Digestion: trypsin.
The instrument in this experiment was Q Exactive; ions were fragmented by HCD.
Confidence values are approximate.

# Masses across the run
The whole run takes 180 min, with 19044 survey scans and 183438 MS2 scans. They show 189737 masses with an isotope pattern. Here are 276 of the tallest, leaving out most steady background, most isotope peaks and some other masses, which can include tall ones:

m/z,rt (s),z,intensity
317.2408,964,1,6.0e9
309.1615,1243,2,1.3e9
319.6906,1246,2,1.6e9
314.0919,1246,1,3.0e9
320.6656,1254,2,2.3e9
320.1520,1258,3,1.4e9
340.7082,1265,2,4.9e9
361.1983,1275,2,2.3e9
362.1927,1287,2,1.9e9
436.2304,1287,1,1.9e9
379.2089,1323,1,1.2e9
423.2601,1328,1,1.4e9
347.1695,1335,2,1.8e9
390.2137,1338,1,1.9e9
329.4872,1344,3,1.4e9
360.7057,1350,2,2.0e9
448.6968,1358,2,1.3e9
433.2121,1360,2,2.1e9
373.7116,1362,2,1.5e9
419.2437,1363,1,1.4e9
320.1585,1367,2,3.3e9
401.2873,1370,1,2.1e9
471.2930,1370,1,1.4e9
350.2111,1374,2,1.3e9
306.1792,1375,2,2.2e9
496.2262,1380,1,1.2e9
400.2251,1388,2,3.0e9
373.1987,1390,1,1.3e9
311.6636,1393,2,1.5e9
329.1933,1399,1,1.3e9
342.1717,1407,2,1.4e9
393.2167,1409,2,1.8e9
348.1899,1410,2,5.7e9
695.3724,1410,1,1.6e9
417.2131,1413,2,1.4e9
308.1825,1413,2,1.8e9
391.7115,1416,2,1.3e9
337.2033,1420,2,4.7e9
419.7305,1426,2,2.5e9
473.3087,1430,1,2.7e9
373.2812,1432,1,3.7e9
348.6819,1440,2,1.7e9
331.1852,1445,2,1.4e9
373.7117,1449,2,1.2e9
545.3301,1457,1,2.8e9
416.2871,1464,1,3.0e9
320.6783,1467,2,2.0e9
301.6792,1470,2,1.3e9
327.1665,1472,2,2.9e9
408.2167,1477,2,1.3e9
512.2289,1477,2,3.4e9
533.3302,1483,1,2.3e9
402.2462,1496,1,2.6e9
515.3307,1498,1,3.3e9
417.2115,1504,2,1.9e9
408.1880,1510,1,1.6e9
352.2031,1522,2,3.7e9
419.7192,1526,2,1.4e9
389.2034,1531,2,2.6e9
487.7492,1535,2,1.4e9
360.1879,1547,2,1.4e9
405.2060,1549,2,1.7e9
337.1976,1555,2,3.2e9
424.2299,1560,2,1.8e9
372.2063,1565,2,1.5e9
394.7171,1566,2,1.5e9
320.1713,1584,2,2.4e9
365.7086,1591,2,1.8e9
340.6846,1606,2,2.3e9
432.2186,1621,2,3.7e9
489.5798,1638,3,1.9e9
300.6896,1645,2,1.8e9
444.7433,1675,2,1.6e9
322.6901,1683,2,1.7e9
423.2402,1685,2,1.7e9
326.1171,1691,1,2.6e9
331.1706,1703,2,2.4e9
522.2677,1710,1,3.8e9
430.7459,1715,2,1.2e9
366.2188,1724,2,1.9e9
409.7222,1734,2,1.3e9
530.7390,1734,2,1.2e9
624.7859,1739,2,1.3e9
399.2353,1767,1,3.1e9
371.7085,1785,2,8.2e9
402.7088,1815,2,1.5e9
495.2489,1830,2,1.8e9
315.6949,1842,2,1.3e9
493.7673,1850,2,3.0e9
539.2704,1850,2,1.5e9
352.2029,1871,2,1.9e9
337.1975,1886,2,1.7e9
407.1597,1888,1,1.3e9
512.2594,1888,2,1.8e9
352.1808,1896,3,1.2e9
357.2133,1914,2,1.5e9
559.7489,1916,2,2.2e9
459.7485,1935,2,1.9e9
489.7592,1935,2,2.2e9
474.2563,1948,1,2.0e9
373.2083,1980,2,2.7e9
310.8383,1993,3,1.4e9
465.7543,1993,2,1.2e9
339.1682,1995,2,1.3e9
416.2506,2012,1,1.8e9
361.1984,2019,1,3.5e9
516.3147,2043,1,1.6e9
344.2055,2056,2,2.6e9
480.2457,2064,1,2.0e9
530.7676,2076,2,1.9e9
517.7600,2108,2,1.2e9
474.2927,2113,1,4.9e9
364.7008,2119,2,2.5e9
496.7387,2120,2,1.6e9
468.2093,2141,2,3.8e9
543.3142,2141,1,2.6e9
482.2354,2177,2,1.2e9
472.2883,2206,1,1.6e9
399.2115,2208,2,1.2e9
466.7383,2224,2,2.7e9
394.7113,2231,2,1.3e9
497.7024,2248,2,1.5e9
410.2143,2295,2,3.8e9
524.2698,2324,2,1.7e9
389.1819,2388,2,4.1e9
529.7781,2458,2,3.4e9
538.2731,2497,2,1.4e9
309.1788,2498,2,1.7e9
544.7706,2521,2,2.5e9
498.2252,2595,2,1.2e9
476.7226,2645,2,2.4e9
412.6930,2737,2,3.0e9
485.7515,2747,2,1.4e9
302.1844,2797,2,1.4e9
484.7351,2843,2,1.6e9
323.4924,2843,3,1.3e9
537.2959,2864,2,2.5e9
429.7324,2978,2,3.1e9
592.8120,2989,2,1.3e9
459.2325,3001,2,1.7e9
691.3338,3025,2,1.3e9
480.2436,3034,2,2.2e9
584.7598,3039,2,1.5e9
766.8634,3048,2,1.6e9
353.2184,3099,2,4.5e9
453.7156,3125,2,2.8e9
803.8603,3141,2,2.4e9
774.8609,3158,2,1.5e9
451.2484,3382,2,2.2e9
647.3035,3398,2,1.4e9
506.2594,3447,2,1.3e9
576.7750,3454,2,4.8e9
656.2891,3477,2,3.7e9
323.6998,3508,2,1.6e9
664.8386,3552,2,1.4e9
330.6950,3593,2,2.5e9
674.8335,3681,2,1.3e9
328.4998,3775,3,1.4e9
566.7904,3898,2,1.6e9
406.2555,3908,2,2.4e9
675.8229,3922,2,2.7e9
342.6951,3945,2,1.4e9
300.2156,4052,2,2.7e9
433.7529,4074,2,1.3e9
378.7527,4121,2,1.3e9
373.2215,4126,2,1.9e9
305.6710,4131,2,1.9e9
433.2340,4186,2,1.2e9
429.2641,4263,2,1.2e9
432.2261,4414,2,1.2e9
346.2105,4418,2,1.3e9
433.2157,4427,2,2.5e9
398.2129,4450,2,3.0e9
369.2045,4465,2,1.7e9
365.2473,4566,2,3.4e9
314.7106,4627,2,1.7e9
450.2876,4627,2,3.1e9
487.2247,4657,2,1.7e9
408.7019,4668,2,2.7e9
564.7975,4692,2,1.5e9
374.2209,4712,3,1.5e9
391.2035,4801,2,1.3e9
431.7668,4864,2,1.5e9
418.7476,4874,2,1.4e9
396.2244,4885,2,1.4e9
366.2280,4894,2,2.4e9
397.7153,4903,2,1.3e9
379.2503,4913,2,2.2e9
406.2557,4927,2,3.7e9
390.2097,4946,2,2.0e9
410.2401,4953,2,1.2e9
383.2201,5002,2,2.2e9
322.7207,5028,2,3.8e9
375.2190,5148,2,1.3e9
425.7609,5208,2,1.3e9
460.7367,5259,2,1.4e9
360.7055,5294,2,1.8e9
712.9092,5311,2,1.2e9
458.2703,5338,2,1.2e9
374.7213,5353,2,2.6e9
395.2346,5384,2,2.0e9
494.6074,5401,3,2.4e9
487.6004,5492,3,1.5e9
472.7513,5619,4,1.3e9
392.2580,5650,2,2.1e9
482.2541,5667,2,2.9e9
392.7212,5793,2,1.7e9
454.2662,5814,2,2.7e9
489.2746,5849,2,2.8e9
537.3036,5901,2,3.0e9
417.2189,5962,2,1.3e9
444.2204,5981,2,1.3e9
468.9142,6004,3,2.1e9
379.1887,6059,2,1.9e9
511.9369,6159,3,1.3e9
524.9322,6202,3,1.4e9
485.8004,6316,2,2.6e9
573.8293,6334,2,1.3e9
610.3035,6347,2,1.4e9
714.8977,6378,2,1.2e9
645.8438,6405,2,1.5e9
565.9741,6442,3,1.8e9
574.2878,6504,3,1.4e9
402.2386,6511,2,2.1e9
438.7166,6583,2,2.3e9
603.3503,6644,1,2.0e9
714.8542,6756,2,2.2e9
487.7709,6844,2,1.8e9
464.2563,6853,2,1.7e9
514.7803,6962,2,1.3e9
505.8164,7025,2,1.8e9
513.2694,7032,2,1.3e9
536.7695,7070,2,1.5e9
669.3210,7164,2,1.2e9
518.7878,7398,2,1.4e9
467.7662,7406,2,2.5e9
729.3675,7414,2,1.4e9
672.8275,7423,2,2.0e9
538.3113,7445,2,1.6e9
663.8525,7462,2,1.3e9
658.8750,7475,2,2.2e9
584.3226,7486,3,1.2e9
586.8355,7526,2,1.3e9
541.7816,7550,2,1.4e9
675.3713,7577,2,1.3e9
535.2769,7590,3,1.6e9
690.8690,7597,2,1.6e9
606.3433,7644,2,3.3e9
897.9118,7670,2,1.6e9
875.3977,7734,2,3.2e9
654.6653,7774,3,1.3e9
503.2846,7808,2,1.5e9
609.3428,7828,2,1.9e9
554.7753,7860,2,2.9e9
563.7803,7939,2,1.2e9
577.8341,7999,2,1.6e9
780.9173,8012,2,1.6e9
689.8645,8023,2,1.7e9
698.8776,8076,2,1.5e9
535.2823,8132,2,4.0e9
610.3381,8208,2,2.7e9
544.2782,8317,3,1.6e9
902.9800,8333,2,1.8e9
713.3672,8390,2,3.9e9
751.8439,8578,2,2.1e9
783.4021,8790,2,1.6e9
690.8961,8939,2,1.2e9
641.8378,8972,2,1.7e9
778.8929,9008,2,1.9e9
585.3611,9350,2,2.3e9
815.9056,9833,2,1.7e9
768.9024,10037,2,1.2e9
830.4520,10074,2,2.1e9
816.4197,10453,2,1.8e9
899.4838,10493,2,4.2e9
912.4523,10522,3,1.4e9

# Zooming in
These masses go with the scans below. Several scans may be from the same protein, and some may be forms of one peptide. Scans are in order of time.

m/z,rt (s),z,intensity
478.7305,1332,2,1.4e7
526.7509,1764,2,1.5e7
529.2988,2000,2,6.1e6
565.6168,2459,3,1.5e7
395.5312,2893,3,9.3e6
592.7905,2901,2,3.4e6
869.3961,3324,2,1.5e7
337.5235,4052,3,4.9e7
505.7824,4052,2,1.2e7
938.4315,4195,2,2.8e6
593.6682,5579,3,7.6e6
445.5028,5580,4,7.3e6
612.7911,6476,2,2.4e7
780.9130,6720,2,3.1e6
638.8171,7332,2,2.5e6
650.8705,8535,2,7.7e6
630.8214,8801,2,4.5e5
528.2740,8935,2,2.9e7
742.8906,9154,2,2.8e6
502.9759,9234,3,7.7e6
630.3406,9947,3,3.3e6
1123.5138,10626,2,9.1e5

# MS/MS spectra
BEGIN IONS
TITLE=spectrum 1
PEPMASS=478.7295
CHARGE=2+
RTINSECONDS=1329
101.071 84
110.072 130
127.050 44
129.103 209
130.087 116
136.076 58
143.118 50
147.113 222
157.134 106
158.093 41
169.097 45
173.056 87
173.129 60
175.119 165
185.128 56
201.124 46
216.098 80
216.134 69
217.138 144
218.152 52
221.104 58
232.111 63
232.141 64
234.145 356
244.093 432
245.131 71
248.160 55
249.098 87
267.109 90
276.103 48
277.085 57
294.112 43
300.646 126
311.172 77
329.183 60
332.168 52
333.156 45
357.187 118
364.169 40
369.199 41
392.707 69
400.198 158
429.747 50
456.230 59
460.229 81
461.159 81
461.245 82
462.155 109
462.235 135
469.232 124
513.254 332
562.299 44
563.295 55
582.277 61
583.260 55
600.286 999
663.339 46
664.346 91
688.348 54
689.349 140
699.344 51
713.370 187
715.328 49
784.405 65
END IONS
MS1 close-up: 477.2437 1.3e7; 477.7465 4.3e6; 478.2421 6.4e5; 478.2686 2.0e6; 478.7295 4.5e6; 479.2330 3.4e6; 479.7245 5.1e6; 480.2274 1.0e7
Assignments:
175.12  y1
232.14  y2
369.20  y3
456.23  y4
513.25  y5
600.29  y6
300.65  y6^2+
713.37  y7
357.19  y7^2+
784.41  y8
392.71  y8^2+
173.06  b2
244.09  b3
158.09  y1-NH3
582.28  y6-H2O
583.26  y6-NH3
216.10  a3
157.13  int. AL-CO
173.13  int. LS-CO
185.13  int. AL
201.12  int. LS
329.18  int. ALSG
110.07  immonium H
Likeliest peptide: GDALSGSHGR
Probability: 0.99
Lower-ranked matches: none

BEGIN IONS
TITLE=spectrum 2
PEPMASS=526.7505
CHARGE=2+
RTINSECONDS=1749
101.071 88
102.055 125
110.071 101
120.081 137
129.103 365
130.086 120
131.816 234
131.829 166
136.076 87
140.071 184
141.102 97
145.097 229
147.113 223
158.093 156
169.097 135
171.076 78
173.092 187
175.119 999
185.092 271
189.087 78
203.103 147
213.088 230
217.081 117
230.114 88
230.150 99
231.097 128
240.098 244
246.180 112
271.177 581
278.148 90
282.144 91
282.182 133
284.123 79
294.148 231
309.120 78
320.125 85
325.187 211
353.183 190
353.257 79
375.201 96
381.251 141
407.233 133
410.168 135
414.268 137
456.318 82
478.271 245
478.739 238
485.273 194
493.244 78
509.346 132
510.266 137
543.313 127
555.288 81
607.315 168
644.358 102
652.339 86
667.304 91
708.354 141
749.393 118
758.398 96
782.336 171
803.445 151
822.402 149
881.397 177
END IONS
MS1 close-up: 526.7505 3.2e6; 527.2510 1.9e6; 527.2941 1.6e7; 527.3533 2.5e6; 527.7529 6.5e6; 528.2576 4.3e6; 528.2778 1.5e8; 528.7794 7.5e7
Assignments:
147.11  y1
294.15  y2
407.23  y3
478.27  y4
607.32  y5
708.35  y6
822.40  y7
231.10  b2
129.10  y1-H2O
130.09  y1-NH3
230.15  y2-CH4SO
414.27  y4-CH4SO
543.31  y5-CH4SO
644.36  y6-CH4SO
213.09  b2-H2O
102.06  a1
203.10  a2
Likeliest peptide: ETNTEALM(ox)K
Probability: 0.98
Lower-ranked matches: none

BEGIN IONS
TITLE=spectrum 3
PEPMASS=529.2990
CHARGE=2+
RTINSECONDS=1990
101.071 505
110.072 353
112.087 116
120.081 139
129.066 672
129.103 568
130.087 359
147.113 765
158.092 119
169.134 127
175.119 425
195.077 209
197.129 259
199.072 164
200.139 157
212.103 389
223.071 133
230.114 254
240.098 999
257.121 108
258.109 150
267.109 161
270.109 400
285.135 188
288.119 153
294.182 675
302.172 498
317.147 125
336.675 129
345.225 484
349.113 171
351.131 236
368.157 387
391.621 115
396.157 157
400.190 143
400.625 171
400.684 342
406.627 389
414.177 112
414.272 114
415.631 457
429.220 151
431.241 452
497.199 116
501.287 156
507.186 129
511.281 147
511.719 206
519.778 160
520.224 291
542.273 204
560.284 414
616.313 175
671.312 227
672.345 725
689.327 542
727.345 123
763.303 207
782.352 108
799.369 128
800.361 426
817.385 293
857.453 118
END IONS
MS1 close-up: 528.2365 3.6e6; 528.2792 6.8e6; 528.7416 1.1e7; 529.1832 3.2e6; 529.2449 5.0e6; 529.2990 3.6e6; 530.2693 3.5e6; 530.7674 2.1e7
Assignments: none
Likeliest peptide: no confident match

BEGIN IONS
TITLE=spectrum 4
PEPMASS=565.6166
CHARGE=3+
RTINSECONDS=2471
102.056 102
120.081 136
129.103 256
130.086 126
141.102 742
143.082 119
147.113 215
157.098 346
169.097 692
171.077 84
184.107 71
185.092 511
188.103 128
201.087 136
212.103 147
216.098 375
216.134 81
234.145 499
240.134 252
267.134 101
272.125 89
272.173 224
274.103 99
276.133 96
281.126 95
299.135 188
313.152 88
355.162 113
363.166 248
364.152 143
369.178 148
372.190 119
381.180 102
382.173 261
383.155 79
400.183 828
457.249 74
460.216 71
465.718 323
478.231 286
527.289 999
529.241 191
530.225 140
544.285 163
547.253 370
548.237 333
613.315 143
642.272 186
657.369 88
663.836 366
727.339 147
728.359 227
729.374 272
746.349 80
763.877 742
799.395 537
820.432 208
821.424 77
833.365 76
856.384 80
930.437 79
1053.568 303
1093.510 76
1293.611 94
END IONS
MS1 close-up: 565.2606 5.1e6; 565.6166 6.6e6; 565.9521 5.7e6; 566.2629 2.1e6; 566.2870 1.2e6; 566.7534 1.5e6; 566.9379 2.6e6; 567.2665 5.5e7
Assignments:
147.11  y1
234.15  y2
729.37  y7
1053.57  y10
527.29  y10^2+
613.32  y12^2+
663.84  y13^2+
728.36  y14^2+
763.88  y15^2+
799.40  y16^2+
169.10  b2
240.13  b3
369.18  b4
642.27  b7
129.10  y1-H2O
130.09  y1-NH3
216.13  y2-H2O
141.10  a2
143.08  int. AA
201.09  int. AE
272.13  int. AAE
274.10  int. TGD
102.06  immonium E
Likeliest peptide: PAAETGDPARPPTAESK
Probability: 0.99
Lower-ranked matches: none

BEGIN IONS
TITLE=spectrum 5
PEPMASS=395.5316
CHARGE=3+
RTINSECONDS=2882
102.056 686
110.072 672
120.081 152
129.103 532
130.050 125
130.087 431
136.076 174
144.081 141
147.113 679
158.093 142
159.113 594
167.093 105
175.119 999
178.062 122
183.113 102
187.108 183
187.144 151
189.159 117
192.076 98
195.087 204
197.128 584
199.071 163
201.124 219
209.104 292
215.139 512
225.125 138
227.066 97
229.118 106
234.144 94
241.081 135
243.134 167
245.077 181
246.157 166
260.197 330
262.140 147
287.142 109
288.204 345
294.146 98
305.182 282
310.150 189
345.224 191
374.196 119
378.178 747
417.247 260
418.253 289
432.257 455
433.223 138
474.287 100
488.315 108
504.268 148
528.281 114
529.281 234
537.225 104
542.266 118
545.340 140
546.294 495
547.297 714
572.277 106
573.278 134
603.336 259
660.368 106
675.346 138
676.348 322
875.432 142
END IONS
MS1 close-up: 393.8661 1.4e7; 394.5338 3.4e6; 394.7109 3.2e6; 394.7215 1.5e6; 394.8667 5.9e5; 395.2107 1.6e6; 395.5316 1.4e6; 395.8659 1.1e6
Assignments:
147.11  y1
260.20  y2
504.27  y4
875.43  y7
542.27  y9^2+
310.15  b3
129.10  y1-H2O
130.09  y1-NH3
102.06  immonium E
110.07  immonium H
Likeliest peptide: TAHLEEDELK
Probability: 0.99
Lower-ranked matches: none

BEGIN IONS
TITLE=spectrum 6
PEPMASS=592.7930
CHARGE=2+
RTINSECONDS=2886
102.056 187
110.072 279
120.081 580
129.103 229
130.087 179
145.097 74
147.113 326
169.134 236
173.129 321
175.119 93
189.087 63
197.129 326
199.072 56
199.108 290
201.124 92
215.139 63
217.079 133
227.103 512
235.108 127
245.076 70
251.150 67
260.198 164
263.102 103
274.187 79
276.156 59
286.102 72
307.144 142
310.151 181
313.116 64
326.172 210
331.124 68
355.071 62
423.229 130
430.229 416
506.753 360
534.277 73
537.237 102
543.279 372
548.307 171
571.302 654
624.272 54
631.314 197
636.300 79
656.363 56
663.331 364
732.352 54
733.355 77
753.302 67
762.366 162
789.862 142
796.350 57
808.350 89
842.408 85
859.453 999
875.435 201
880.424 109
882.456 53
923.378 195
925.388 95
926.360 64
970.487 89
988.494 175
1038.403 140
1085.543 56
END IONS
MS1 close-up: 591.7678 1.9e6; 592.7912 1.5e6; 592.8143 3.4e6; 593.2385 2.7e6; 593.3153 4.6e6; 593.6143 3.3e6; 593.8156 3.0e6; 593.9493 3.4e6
The same neutral mass as scan 5, in a different charge state and at about the same time. The peaks in common include that scan's b3, y1, y2 and y7.
Assignments:
147.11  y1
260.20  y2
875.44  y7
506.75  y8^2+
310.15  b3
796.35  b7
925.39  b8
129.10  y1-H2O
130.09  y1-NH3
145.10  a2
102.06  immonium E
110.07  immonium H
Likeliest peptide: TAHLEEDELK
Probability: 0.99
Lower-ranked matches: none

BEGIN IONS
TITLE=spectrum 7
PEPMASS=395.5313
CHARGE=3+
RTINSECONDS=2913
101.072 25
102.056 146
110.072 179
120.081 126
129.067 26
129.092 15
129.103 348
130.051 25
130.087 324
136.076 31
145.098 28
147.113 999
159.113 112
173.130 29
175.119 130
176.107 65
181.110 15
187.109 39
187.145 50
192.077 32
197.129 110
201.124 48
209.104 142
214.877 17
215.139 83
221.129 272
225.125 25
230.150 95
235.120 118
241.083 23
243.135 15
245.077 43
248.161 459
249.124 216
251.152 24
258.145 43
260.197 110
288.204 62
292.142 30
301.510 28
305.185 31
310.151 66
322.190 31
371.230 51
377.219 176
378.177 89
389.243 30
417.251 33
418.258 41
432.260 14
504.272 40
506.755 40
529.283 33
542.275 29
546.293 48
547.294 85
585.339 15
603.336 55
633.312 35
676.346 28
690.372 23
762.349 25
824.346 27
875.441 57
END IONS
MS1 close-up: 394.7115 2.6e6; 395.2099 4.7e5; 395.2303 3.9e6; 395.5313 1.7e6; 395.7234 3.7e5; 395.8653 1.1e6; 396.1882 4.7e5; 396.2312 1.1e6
The same neutral mass as scan 6, at another charge and at about the same time. Shared peaks include that scan's b3, y1, y2, y7 and y8^2+.
Assignments:
147.11  y1
260.20  y2
389.24  y3
504.27  y4
633.31  y5
762.35  y6
875.44  y7
506.76  y8^2+
542.28  y9^2+
310.15  b3
129.10  y1-H2O
130.09  y1-NH3
371.23  y3-H2O
292.14  b3-H2O
145.10  a2
322.19  int. AHL
102.06  immonium E
110.07  immonium H
Likeliest peptide: TAHLEEDELK
Probability: 0.99
Lower-ranked matches: none

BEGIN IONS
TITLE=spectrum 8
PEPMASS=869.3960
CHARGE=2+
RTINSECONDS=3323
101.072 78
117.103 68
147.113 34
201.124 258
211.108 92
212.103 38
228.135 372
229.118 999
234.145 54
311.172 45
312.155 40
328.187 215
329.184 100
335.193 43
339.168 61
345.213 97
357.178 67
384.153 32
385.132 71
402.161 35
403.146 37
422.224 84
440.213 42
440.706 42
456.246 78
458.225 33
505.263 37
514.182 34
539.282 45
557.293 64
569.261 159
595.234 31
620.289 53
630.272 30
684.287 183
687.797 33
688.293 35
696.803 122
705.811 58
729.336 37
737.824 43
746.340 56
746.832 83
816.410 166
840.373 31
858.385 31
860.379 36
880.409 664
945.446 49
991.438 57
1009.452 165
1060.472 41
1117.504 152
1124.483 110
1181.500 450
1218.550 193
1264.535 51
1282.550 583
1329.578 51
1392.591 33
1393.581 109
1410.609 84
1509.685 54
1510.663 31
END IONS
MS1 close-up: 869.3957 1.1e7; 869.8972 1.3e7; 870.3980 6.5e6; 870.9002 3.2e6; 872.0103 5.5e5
Assignments:
147.11  y1
234.15  y2
335.19  y3
422.22  y4
569.26  y5
684.29  y6
880.41  y8
440.71  y8^2+
1009.45  y9
1124.48  y10
1181.50  y11
1282.55  y12
1410.61  y13
705.81  y13^2+
1509.69  y14
229.12  b2
328.19  b3
456.25  b4
557.29  b5
729.34  b7
858.39  b8
505.26  y5-CH4SO
620.29  y6-CH4SO
816.41  y8-CH4SO
991.44  y9-H2O
1117.50  y11-CH4SO
1218.55  y12-CH4SO
1264.54  y12-H2O
1392.59  y13-H2O
1393.58  y13-NH3
696.80  y13-H2O^2+
746.34  y14-H2O^2+
746.83  y14-NH3^2+
211.11  b2-H2O
539.28  b5-H2O
840.37  b8-H2O
201.12  a2
228.14  int. VQ
311.17  int. VQT-H2O
312.16  int. PVD
329.18  int. VQT
339.17  int. EVQ-H2O
357.18  int. EVQ
402.16  int. QTGD
403.15  int. TGDE
458.23  int. EVQT
101.07  immonium Q
Likeliest peptide: VEVQTGDEPVDM(ox)STSK
Probability: 0.99
Lower-ranked matches: none

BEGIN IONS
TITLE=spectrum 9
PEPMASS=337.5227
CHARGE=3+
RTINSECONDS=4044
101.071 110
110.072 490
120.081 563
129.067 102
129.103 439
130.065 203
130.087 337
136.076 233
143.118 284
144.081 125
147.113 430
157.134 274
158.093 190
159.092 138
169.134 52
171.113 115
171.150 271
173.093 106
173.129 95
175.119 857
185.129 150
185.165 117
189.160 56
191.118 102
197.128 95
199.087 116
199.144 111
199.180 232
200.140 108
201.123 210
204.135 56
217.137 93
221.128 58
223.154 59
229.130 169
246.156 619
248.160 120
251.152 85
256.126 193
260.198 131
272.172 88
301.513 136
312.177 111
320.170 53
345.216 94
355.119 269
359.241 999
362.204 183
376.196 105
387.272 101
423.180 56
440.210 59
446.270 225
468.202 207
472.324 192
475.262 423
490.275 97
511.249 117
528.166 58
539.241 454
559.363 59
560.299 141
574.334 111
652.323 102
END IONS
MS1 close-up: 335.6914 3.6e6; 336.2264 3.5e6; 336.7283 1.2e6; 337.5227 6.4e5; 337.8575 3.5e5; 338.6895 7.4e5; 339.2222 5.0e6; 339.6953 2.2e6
Assignments:
175.12  y1
246.16  y2
359.24  y3
472.32  y4
251.15  b2
539.24  b4
652.32  b5
158.09  y1-NH3
229.13  y2-NH3
223.15  a2
511.25  a4
101.07  immonium Q
110.07  immonium H
Likeliest peptide: HLC(cam)QLLAR
Probability: 0.65
Lower-ranked matches: GC(cam)HLAIIAR - 0.15

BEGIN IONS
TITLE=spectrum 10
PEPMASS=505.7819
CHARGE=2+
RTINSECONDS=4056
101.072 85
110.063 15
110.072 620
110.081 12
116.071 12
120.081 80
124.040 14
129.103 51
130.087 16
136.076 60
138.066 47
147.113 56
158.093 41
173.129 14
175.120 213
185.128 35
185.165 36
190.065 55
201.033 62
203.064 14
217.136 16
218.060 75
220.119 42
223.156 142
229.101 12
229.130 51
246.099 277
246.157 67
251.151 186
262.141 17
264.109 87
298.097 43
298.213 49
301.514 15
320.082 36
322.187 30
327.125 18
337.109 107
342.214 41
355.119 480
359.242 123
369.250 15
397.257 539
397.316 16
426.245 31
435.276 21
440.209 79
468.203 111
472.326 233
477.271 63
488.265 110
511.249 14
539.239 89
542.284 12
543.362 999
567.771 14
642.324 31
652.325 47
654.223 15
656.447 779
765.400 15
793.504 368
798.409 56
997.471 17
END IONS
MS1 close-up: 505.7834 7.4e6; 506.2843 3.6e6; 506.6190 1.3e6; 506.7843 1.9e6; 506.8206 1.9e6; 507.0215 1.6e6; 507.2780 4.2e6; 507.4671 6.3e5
Assignments:
175.12  y1
246.16  y2
359.24  y3
472.33  y4
543.36  y5
656.45  y6
793.50  y7
397.26  y7^2+
477.27  y8^2+
218.06  b2
355.12  b3
468.20  b4
539.24  b5
652.33  b6
158.09  y1-NH3
229.13  y2-NH3
342.21  y3-NH3
337.11  b3-H2O
190.07  a2
327.13  a3
440.21  a4
511.25  a5
185.13  int. LA
223.16  int. HL-CO
251.15  int. HL
298.10  int. C(cam)H
298.21  int. LAI
322.19  int. HLA
369.25  int. AIIA
110.07  immonium H
Likeliest peptide: GC(cam)HLAIIAR
Probability: 0.99
Lower-ranked matches: none

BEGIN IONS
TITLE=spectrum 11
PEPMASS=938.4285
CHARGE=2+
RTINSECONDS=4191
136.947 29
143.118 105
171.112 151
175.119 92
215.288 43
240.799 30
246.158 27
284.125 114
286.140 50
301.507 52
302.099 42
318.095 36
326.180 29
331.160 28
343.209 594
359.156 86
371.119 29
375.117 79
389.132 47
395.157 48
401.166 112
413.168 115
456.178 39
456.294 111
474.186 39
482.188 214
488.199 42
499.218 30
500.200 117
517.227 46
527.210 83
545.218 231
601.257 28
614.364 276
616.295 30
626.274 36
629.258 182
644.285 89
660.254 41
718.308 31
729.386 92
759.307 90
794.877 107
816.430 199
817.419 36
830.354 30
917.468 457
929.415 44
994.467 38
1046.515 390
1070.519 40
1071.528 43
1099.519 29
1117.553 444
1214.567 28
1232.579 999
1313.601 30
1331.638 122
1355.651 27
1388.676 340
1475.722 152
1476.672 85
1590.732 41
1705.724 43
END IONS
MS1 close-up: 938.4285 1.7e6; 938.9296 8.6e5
Assignments:
175.12  y1
246.16  y2
343.21  y3
456.29  y4
614.36  y6
729.39  y7
816.43  y8
917.47  y9
1046.52  y10
1117.55  y11
1232.58  y12
1331.64  y13
1388.68  y14
1475.72  y15
1590.73  y16
1705.72  y17
171.11  b2
286.14  b3
401.17  b4
488.20  b5
545.22  b6
644.29  b7
759.31  b8
830.35  b9
326.18  y3-NH3
1099.52  y11-H2O
1214.57  y12-H2O
527.21  b6-H2O
626.27  b7-H2O
143.12  a2
517.23  a6
616.30  a7
929.42  parent-H2O^2+
302.10  int. ADD
318.10  int. DDS
359.16  int. DSGV
375.12  int. DDSG
389.13  int. ADDS
Likeliest peptide: VADDSGVDAETSDGTLPAR
Probability: 0.99
Lower-ranked matches: none

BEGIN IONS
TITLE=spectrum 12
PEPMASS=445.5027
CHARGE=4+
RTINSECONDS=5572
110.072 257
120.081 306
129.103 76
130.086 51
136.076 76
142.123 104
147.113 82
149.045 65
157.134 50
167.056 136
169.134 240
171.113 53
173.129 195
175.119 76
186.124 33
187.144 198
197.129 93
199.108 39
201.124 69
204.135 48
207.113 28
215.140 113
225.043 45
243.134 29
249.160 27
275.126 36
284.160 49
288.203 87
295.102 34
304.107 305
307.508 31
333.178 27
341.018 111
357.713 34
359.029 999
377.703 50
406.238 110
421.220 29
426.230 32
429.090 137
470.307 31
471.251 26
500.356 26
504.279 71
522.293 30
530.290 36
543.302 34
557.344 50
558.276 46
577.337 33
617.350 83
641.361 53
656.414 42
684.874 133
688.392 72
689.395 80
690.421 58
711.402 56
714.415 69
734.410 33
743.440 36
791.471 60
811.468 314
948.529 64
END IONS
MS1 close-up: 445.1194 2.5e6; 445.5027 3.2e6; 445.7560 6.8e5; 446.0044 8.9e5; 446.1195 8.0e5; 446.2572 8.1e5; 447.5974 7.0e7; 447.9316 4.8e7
Assignments:
175.12  y1
288.20  y2
504.28  y4
714.42  y6
357.71  y6^2+
811.47  y7
406.24  y7^2+
948.53  y8
543.30  y9^2+
641.36  y11^2+
684.87  y12^2+
734.41  y13^2+
522.29  y14^3+
215.14  b2
197.13  b2-H2O
577.34  b6-H2O
187.14  a2
284.16  int. PVS
421.22  int. SPVH
471.25  int. PVHH
110.07  immonium H
Likeliest peptide: ITPVSPVHHPPLSELR
Probability: 0.99
Lower-ranked matches: none

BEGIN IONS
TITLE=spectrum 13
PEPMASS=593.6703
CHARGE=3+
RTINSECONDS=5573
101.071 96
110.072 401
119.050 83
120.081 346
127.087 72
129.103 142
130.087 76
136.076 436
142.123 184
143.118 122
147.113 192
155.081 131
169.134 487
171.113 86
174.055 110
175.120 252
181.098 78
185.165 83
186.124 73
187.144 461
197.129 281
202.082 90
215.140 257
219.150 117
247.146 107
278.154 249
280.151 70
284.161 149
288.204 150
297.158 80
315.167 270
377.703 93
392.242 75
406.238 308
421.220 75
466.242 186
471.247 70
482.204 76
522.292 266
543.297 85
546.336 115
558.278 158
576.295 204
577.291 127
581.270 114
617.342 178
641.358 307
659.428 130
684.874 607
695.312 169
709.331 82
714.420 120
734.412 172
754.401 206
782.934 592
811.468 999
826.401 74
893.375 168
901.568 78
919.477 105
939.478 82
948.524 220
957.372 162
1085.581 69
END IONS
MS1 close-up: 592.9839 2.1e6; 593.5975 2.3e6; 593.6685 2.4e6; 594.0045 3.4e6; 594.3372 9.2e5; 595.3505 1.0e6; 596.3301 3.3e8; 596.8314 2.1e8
The same neutral mass as scan 12, at another charge and at about the same time. The peaks in common include scan 12's y7, y7^2+, y8, y9^2+, y11^2+, y12^2+, y13^2+ and y14^3+.
Assignments:
175.12  y1
288.20  y2
714.42  y6
811.47  y7
406.24  y7^2+
948.52  y8
1085.58  y9
543.30  y9^2+
641.36  y11^2+
684.87  y12^2+
734.41  y13^2+
782.93  y14^2+
522.29  y14^3+
215.14  b2
197.13  b2-H2O
187.14  a2
284.16  int. PVS
421.22  int. SPVH
471.25  int. PVHH
617.34  int. PVSPVH
110.07  immonium H
Likeliest peptide: ITPVSPVHHPPLSELR
Probability: 0.99
Lower-ranked matches: none

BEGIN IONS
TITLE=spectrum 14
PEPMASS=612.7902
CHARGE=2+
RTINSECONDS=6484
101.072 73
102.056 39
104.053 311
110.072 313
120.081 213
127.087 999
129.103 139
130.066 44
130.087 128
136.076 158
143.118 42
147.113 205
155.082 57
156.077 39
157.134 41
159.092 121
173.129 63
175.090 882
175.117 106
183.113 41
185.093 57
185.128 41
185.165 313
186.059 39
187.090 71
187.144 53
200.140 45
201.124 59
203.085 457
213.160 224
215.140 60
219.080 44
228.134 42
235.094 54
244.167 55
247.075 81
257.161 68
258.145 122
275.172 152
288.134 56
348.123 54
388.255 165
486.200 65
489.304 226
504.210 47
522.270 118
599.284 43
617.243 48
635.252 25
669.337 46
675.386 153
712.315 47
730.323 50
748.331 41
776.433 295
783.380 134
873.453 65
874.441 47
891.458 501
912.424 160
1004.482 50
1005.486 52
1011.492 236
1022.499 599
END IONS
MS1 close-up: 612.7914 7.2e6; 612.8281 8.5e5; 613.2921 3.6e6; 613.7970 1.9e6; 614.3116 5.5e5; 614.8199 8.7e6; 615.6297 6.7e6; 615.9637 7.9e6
Assignments:
147.11  y1
275.17  y2
388.26  y3
489.30  y4
675.39  y5
776.43  y6
891.46  y7
1022.50  y8
203.09  b2
129.10  y1-H2O
130.09  y1-NH3
257.16  y2-H2O
258.15  y2-NH3
873.45  y7-H2O
1004.48  y8-H2O
175.09  a2
187.14  int. TL-CO
215.14  int. TL
219.08  int. MD-CO
247.08  int. MD
288.13  int. TW
348.12  int. MDT
504.21  int. DTWT
101.07  immonium Q
104.05  immonium M
159.09  immonium W
1005.49  y8-H2O iso1
Likeliest peptide: AMMDTWTLQK
Probability: 0.99
Lower-ranked matches: none
Further peaks fit a co-eluting peptide: LVVENFPSYR [z=2] - b2 213.16, y4 522.27, y5 669.34, y6 783.38, y7 912.42, y8 1011.49

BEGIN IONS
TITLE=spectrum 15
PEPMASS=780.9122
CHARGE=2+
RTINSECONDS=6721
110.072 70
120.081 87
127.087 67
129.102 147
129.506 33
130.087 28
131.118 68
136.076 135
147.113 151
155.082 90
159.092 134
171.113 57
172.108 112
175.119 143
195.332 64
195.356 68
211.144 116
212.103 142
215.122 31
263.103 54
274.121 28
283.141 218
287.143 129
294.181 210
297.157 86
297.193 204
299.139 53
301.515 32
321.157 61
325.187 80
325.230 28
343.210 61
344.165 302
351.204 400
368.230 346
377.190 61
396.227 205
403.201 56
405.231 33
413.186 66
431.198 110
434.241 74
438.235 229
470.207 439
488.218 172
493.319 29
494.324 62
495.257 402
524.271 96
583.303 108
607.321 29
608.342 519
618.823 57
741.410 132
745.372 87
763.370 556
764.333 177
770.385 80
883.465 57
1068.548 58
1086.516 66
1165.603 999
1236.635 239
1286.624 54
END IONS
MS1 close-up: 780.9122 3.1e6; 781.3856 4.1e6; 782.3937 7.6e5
Assignments:
175.12  y1
343.21  y3
607.32  y5
770.39  y6
883.47  y7
1068.55  y9
1165.60  y10
583.30  y10^2+
1236.64  y11
618.82  y11^2+
155.08  b2
212.10  b3
325.19  b4
396.23  b5
127.09  a2
297.19  a4
368.23  a5
283.14  int. PGQ
136.08  immonium Y
Likeliest peptide: GPGLAPGQLYTYPAR
Probability: 0.90
Lower-ranked matches: GPGLAPGQIYTYPAR - 0.05

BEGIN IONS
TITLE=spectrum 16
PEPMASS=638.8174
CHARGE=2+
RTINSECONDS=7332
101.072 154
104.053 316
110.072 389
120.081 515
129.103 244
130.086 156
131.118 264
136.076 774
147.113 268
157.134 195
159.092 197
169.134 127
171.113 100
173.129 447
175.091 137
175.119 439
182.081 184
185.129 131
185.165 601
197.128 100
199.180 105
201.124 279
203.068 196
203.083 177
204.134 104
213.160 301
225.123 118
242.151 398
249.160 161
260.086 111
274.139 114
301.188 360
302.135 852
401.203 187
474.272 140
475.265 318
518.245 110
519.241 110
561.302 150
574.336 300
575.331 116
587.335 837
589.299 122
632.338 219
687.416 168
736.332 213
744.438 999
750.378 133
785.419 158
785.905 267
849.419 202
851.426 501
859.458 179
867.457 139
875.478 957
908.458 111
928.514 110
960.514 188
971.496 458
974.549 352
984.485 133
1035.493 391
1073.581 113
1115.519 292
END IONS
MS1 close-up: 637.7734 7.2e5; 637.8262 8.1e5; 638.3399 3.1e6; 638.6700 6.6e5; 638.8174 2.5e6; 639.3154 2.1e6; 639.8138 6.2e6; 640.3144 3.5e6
Assignments:
175.12  y1
474.27  y4
589.30  y5
736.33  y6
849.42  y7
1035.49  y8
518.25  y8^2+
242.15  b2
785.42  y7-CH4SO
971.50  y8-CH4SO
225.12  b2-NH3
101.07  immonium Q
104.05  immonium M
159.09  immonium W
Likeliest peptide: LQWLM(ox)DEGLR
Probability: 0.90
Lower-ranked matches: none

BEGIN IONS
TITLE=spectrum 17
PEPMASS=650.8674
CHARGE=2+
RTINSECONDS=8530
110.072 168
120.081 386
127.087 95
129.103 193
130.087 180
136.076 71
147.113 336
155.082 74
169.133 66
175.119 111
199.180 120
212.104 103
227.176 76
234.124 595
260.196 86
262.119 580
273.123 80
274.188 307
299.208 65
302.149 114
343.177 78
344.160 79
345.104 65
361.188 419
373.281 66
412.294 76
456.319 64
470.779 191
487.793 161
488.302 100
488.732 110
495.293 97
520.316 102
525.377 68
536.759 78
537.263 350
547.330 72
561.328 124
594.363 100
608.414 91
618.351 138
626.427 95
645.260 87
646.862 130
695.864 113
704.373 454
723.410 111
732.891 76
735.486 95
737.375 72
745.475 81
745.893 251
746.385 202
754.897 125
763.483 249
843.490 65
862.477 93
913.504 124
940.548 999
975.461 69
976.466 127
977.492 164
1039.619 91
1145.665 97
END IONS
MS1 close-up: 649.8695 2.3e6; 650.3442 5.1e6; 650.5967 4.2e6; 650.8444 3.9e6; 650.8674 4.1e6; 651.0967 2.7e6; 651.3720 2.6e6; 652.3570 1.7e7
Assignments: none
Likeliest peptide: no confident match

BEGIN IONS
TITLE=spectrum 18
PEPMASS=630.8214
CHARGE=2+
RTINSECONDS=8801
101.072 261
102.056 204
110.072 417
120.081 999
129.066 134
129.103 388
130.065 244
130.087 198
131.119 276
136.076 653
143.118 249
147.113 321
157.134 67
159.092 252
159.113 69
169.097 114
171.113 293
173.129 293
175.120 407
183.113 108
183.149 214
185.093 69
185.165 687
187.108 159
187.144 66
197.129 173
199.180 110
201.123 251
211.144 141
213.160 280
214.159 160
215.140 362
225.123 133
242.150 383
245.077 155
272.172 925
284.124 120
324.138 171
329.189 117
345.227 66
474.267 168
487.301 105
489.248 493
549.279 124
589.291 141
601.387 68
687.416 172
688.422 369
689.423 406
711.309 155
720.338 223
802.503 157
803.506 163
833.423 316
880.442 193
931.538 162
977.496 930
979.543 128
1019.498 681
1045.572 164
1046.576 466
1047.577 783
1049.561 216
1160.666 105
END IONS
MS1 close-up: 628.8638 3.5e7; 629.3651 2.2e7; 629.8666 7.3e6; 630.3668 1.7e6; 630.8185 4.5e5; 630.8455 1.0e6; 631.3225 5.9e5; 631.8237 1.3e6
Against scan 16, the neutral mass is about 15.99 Da lighter. The peaks in common include scan 16's b2, y1, y4 and y5. Moved by the same mass: scan 16's y6 to 720.34, y7 to 833.42, y8 to 1019.50.
Assignments:
175.12  y1
345.23  y3
474.27  y4
589.29  y5
720.34  y6
833.42  y7
1019.50  y8
242.15  b2
225.12  b2-NH3
214.16  a2
101.07  immonium Q
102.06  immonium E
159.09  immonium W
Likeliest peptide: LQWLMDEGLR
Probability: 0.99
Lower-ranked matches: none

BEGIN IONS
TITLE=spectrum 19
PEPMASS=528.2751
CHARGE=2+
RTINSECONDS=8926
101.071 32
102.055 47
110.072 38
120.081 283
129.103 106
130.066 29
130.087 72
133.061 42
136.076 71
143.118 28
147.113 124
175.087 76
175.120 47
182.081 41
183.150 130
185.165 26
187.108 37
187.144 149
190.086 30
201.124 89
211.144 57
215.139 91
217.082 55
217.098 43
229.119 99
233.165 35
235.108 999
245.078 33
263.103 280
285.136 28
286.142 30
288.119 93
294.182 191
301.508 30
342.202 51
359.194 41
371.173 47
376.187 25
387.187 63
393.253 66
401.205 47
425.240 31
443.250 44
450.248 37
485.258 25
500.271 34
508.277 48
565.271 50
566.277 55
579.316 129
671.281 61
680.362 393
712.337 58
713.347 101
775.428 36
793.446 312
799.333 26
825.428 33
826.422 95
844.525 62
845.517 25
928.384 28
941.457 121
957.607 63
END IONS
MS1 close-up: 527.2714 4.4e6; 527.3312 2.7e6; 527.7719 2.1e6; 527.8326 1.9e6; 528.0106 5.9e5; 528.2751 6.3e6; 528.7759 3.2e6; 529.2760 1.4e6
Assignments:
147.11  y1
294.18  y2
393.25  y3
508.28  y4
579.32  y5
680.36  y6
793.45  y7
263.10  b2
376.19  b3
129.10  y1-H2O
130.09  y1-NH3
775.43  y7-H2O
235.11  a2
187.14  int. LT-CO
215.14  int. LT
286.14  int. ADV
288.12  int. TAD
387.19  int. TADV
401.21  int. LTAD
120.08  immonium F
Likeliest peptide: DFLTADVFK
Probability: 0.99
Lower-ranked matches: none

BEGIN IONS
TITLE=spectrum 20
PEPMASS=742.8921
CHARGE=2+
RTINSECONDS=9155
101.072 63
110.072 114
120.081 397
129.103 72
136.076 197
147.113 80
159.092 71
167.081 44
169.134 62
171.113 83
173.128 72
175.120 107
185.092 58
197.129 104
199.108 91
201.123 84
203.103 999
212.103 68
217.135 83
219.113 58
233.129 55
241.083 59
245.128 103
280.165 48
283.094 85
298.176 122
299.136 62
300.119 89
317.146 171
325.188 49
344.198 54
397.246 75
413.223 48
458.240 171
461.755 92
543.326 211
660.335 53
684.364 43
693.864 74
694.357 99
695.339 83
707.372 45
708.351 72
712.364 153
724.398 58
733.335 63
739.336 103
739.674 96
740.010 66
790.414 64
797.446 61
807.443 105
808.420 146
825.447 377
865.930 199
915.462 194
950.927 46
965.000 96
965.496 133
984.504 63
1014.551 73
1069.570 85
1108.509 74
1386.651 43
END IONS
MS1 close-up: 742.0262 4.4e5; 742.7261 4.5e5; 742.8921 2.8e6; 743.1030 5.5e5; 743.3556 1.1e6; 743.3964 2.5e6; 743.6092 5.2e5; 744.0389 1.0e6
Assignments:
203.10  y2
317.15  y3
660.34  y6
199.11  b2
712.36  b8
825.45  b9
1069.57  b11
185.09  y2-H2O
299.14  y3-H2O
300.12  y3-NH3
694.36  b8-H2O
695.34  b8-NH3
807.44  b9-H2O
808.42  b9-NH3
171.11  a2
684.36  a8
212.10  int. NP
217.14  int. PF-CO
245.13  int. PF
325.19  int. PIN
344.20  int. PFV
458.24  int. PFVN
120.08  immonium F
Likeliest peptide: TPINTGGALPFVNPS
Probability: 0.90
Lower-ranked matches: none

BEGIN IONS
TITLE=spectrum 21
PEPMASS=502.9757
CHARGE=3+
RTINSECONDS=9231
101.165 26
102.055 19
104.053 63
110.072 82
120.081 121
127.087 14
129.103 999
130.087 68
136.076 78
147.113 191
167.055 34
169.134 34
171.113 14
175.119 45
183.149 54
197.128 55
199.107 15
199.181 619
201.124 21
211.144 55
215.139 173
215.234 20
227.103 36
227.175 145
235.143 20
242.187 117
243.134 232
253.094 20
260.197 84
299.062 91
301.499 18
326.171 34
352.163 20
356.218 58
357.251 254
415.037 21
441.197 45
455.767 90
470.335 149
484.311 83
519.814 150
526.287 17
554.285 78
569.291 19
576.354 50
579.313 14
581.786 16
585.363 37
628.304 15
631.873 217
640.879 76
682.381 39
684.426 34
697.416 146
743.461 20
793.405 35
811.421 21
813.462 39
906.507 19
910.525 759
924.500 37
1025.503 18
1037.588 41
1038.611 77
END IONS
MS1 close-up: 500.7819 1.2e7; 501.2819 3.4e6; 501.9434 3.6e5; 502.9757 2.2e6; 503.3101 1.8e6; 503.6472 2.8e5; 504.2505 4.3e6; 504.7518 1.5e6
Assignments:
147.11  y1
260.20  y2
357.25  y3
470.34  y4
585.36  y5
684.43  y6
813.46  y7
910.53  y8
455.77  y8^2+
1038.61  y9
519.81  y9^2+
576.35  y10^2+
640.88  y11^2+
697.42  y12^2+
227.18  b2
356.22  b3
1037.59  b9
129.10  y1-H2O
130.09  y1-NH3
242.19  y2-H2O
631.87  y11-H2O^2+
199.18  a2
183.15  int. LP-CO
199.11  int. PE-CO
211.14  int. LP
215.14  int. LE-CO
227.10  int. PE
243.13  int. LE
326.17  int. PEV
441.20  int. PEVD
484.31  int. LEIK
554.29  int. PEVDL
102.06  immonium E
Likeliest peptide: LLEIKPEVDLPLK
Probability: 0.99
Lower-ranked matches: none

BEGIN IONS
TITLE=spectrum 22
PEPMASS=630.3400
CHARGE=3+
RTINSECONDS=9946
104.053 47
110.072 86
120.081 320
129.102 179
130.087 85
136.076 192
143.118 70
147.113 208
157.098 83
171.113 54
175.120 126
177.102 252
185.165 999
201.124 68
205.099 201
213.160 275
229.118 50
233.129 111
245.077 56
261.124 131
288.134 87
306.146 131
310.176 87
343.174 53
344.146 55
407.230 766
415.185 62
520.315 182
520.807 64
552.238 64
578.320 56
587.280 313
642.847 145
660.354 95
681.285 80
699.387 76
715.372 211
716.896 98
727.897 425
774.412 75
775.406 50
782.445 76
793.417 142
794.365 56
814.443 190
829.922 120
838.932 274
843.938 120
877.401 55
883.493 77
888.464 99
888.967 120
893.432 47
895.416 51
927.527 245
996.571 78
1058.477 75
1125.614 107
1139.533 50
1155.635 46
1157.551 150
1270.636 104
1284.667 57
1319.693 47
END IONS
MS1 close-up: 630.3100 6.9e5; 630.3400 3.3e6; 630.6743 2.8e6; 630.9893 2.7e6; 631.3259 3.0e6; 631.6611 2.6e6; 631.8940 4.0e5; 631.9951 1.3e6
Assignments:
147.11  y1
310.18  y2
407.23  y3
520.32  y4
782.45  y6
883.49  y7
996.57  y8
1125.61  y9
1319.69  y11
660.35  y11^2+
716.90  y12^2+
774.41  y13^2+
838.93  y14^2+
888.46  y15^2+
213.16  b2
893.43  b8
1270.64  b11
129.10  y1-H2O
130.09  y1-NH3
829.92  y14-H2O^2+
185.17  a2
143.12  int. IG-CO
171.11  int. IG
201.12  int. VE-CO
229.12  int. VE
233.13  int. PY-CO
245.08  int. ED
261.12  int. PY
344.15  int. VED
415.19  int. EDIG
110.07  immonium H
136.08  immonium Y
888.97  y15^2+ iso1
Likeliest peptide: LVEDIGHELTYVLPYK
Probability: 0.99
Lower-ranked matches: none

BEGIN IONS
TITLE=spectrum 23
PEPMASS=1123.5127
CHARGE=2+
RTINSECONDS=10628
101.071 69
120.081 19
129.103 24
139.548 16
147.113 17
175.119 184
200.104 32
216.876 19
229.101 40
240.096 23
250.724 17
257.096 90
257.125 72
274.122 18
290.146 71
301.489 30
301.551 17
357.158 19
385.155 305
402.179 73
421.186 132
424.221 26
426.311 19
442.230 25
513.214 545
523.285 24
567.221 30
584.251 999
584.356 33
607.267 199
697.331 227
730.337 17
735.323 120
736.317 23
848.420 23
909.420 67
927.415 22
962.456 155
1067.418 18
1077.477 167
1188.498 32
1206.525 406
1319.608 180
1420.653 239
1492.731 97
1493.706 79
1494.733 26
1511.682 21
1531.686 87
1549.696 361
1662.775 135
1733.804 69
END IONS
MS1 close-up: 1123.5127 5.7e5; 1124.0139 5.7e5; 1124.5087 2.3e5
Assignments:
175.12  y1
290.15  y2
421.19  y3
607.27  y4
735.32  y5
962.46  y7
1077.48  y8
1206.53  y9
1319.61  y10
1420.65  y11
1549.70  y12
1662.78  y13
1733.80  y14
257.10  b2
385.16  b3
513.21  b4
584.25  b5
697.33  b6
927.42  b8
1188.50  y9-H2O
1531.69  y12-H2O
567.22  b5-NH3
909.42  b8-H2O
1493.71  b13-H2O
229.10  a2
357.16  a3
200.10  int. QA
257.13  int. QQ
442.23  int. QAIE
101.07  immonium Q
Likeliest peptide: C(pyrocam)IQQAIETIEDNIQWMDR
Probability: 0.75
Lower-ranked matches: none

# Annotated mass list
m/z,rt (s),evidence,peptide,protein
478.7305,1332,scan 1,GDALSGSHGR,COX10
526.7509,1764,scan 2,ETNTEALM(ox)K,GATAD2A
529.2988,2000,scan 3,unassigned,-
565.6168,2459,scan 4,PAAETGDPARPPTAESK,COX10
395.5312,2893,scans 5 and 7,TAHLEEDELK,CBR4
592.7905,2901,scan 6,TAHLEEDELK,CBR4
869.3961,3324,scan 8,VEVQTGDEPVDM(ox)STSK,GATAD2A
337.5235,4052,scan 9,HLC(cam)QLLAR (uncertain),-
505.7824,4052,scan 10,GC(cam)HLAIIAR,CBR4
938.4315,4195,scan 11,VADDSGVDAETSDGTLPAR,ABCA1
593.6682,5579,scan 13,ITPVSPVHHPPLSELR,COX10
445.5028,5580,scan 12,ITPVSPVHHPPLSELR,COX10
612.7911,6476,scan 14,AMMDTWTLQK,ERAP1
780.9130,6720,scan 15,GPGLAPGQLYTYPAR,DPF3 (or a close relative)
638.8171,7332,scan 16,LQWLM(ox)DEGLR,ERAP1
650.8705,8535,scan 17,unassigned,-
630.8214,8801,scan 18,LQWLMDEGLR,ERAP1
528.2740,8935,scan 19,DFLTADVFK,ERAP1
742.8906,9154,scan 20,TPINTGGALPFVNPS,GATAD2A
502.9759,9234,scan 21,LLEIKPEVDLPLK,DPF3 (or a close relative)
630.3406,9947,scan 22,LVEDIGHELTYVLPYK,ABCA1
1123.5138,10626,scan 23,C(pyrocam)IQQAIETIEDNIQWMDR (uncertain),"ERAP1, if the peptide is right"

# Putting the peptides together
- Scans 1, 4, 12 and 13: 3 peptides of Protoheme IX farnesyltransferase, mitochondrial (COX10, Q5ZJY8). These scans cover residues 95-110, 114-130 and 432-441 of its 448 residues.
- Scans 2, 8 and 20: 3 peptides of GATA zinc finger domain containing 2A (GATAD2A, A0A1D5PFQ6). These scans cover residues 72-87, 124-132 and 552-566 of its 599 residues.
- Scans 5, 6, 7 and 10: 2 peptides of 3-ketoacyl-[acyl-carrier-protein] reductase beta subunit (CBR4, A0A8V0XZX3). These scans cover residues 26-34 and 196-205 of its 247 residues.
- Scans 11 and 22: 2 peptides of P-type phospholipid transporter (ABCA1, A0A8V0YUL4). These scans cover residues 1203-1218 and 1258-1276 of its 2267 residues.
- Scans 14, 16, 18 and 19: 3 peptides of Aminopeptidase (ERAP1, A0A1L1RVF4). These scans cover residues 435-443, 508-517 and 805-814 of its 929 residues. Scan 23 may belong here too.
- Scans 15 and 21: 2 peptides of Isoform 2 of Zinc finger protein DPF3 (DPF3, P58270-2). These scans cover residues 63-77 and 95-107 of its 378 residues. Each could also come from a close relative.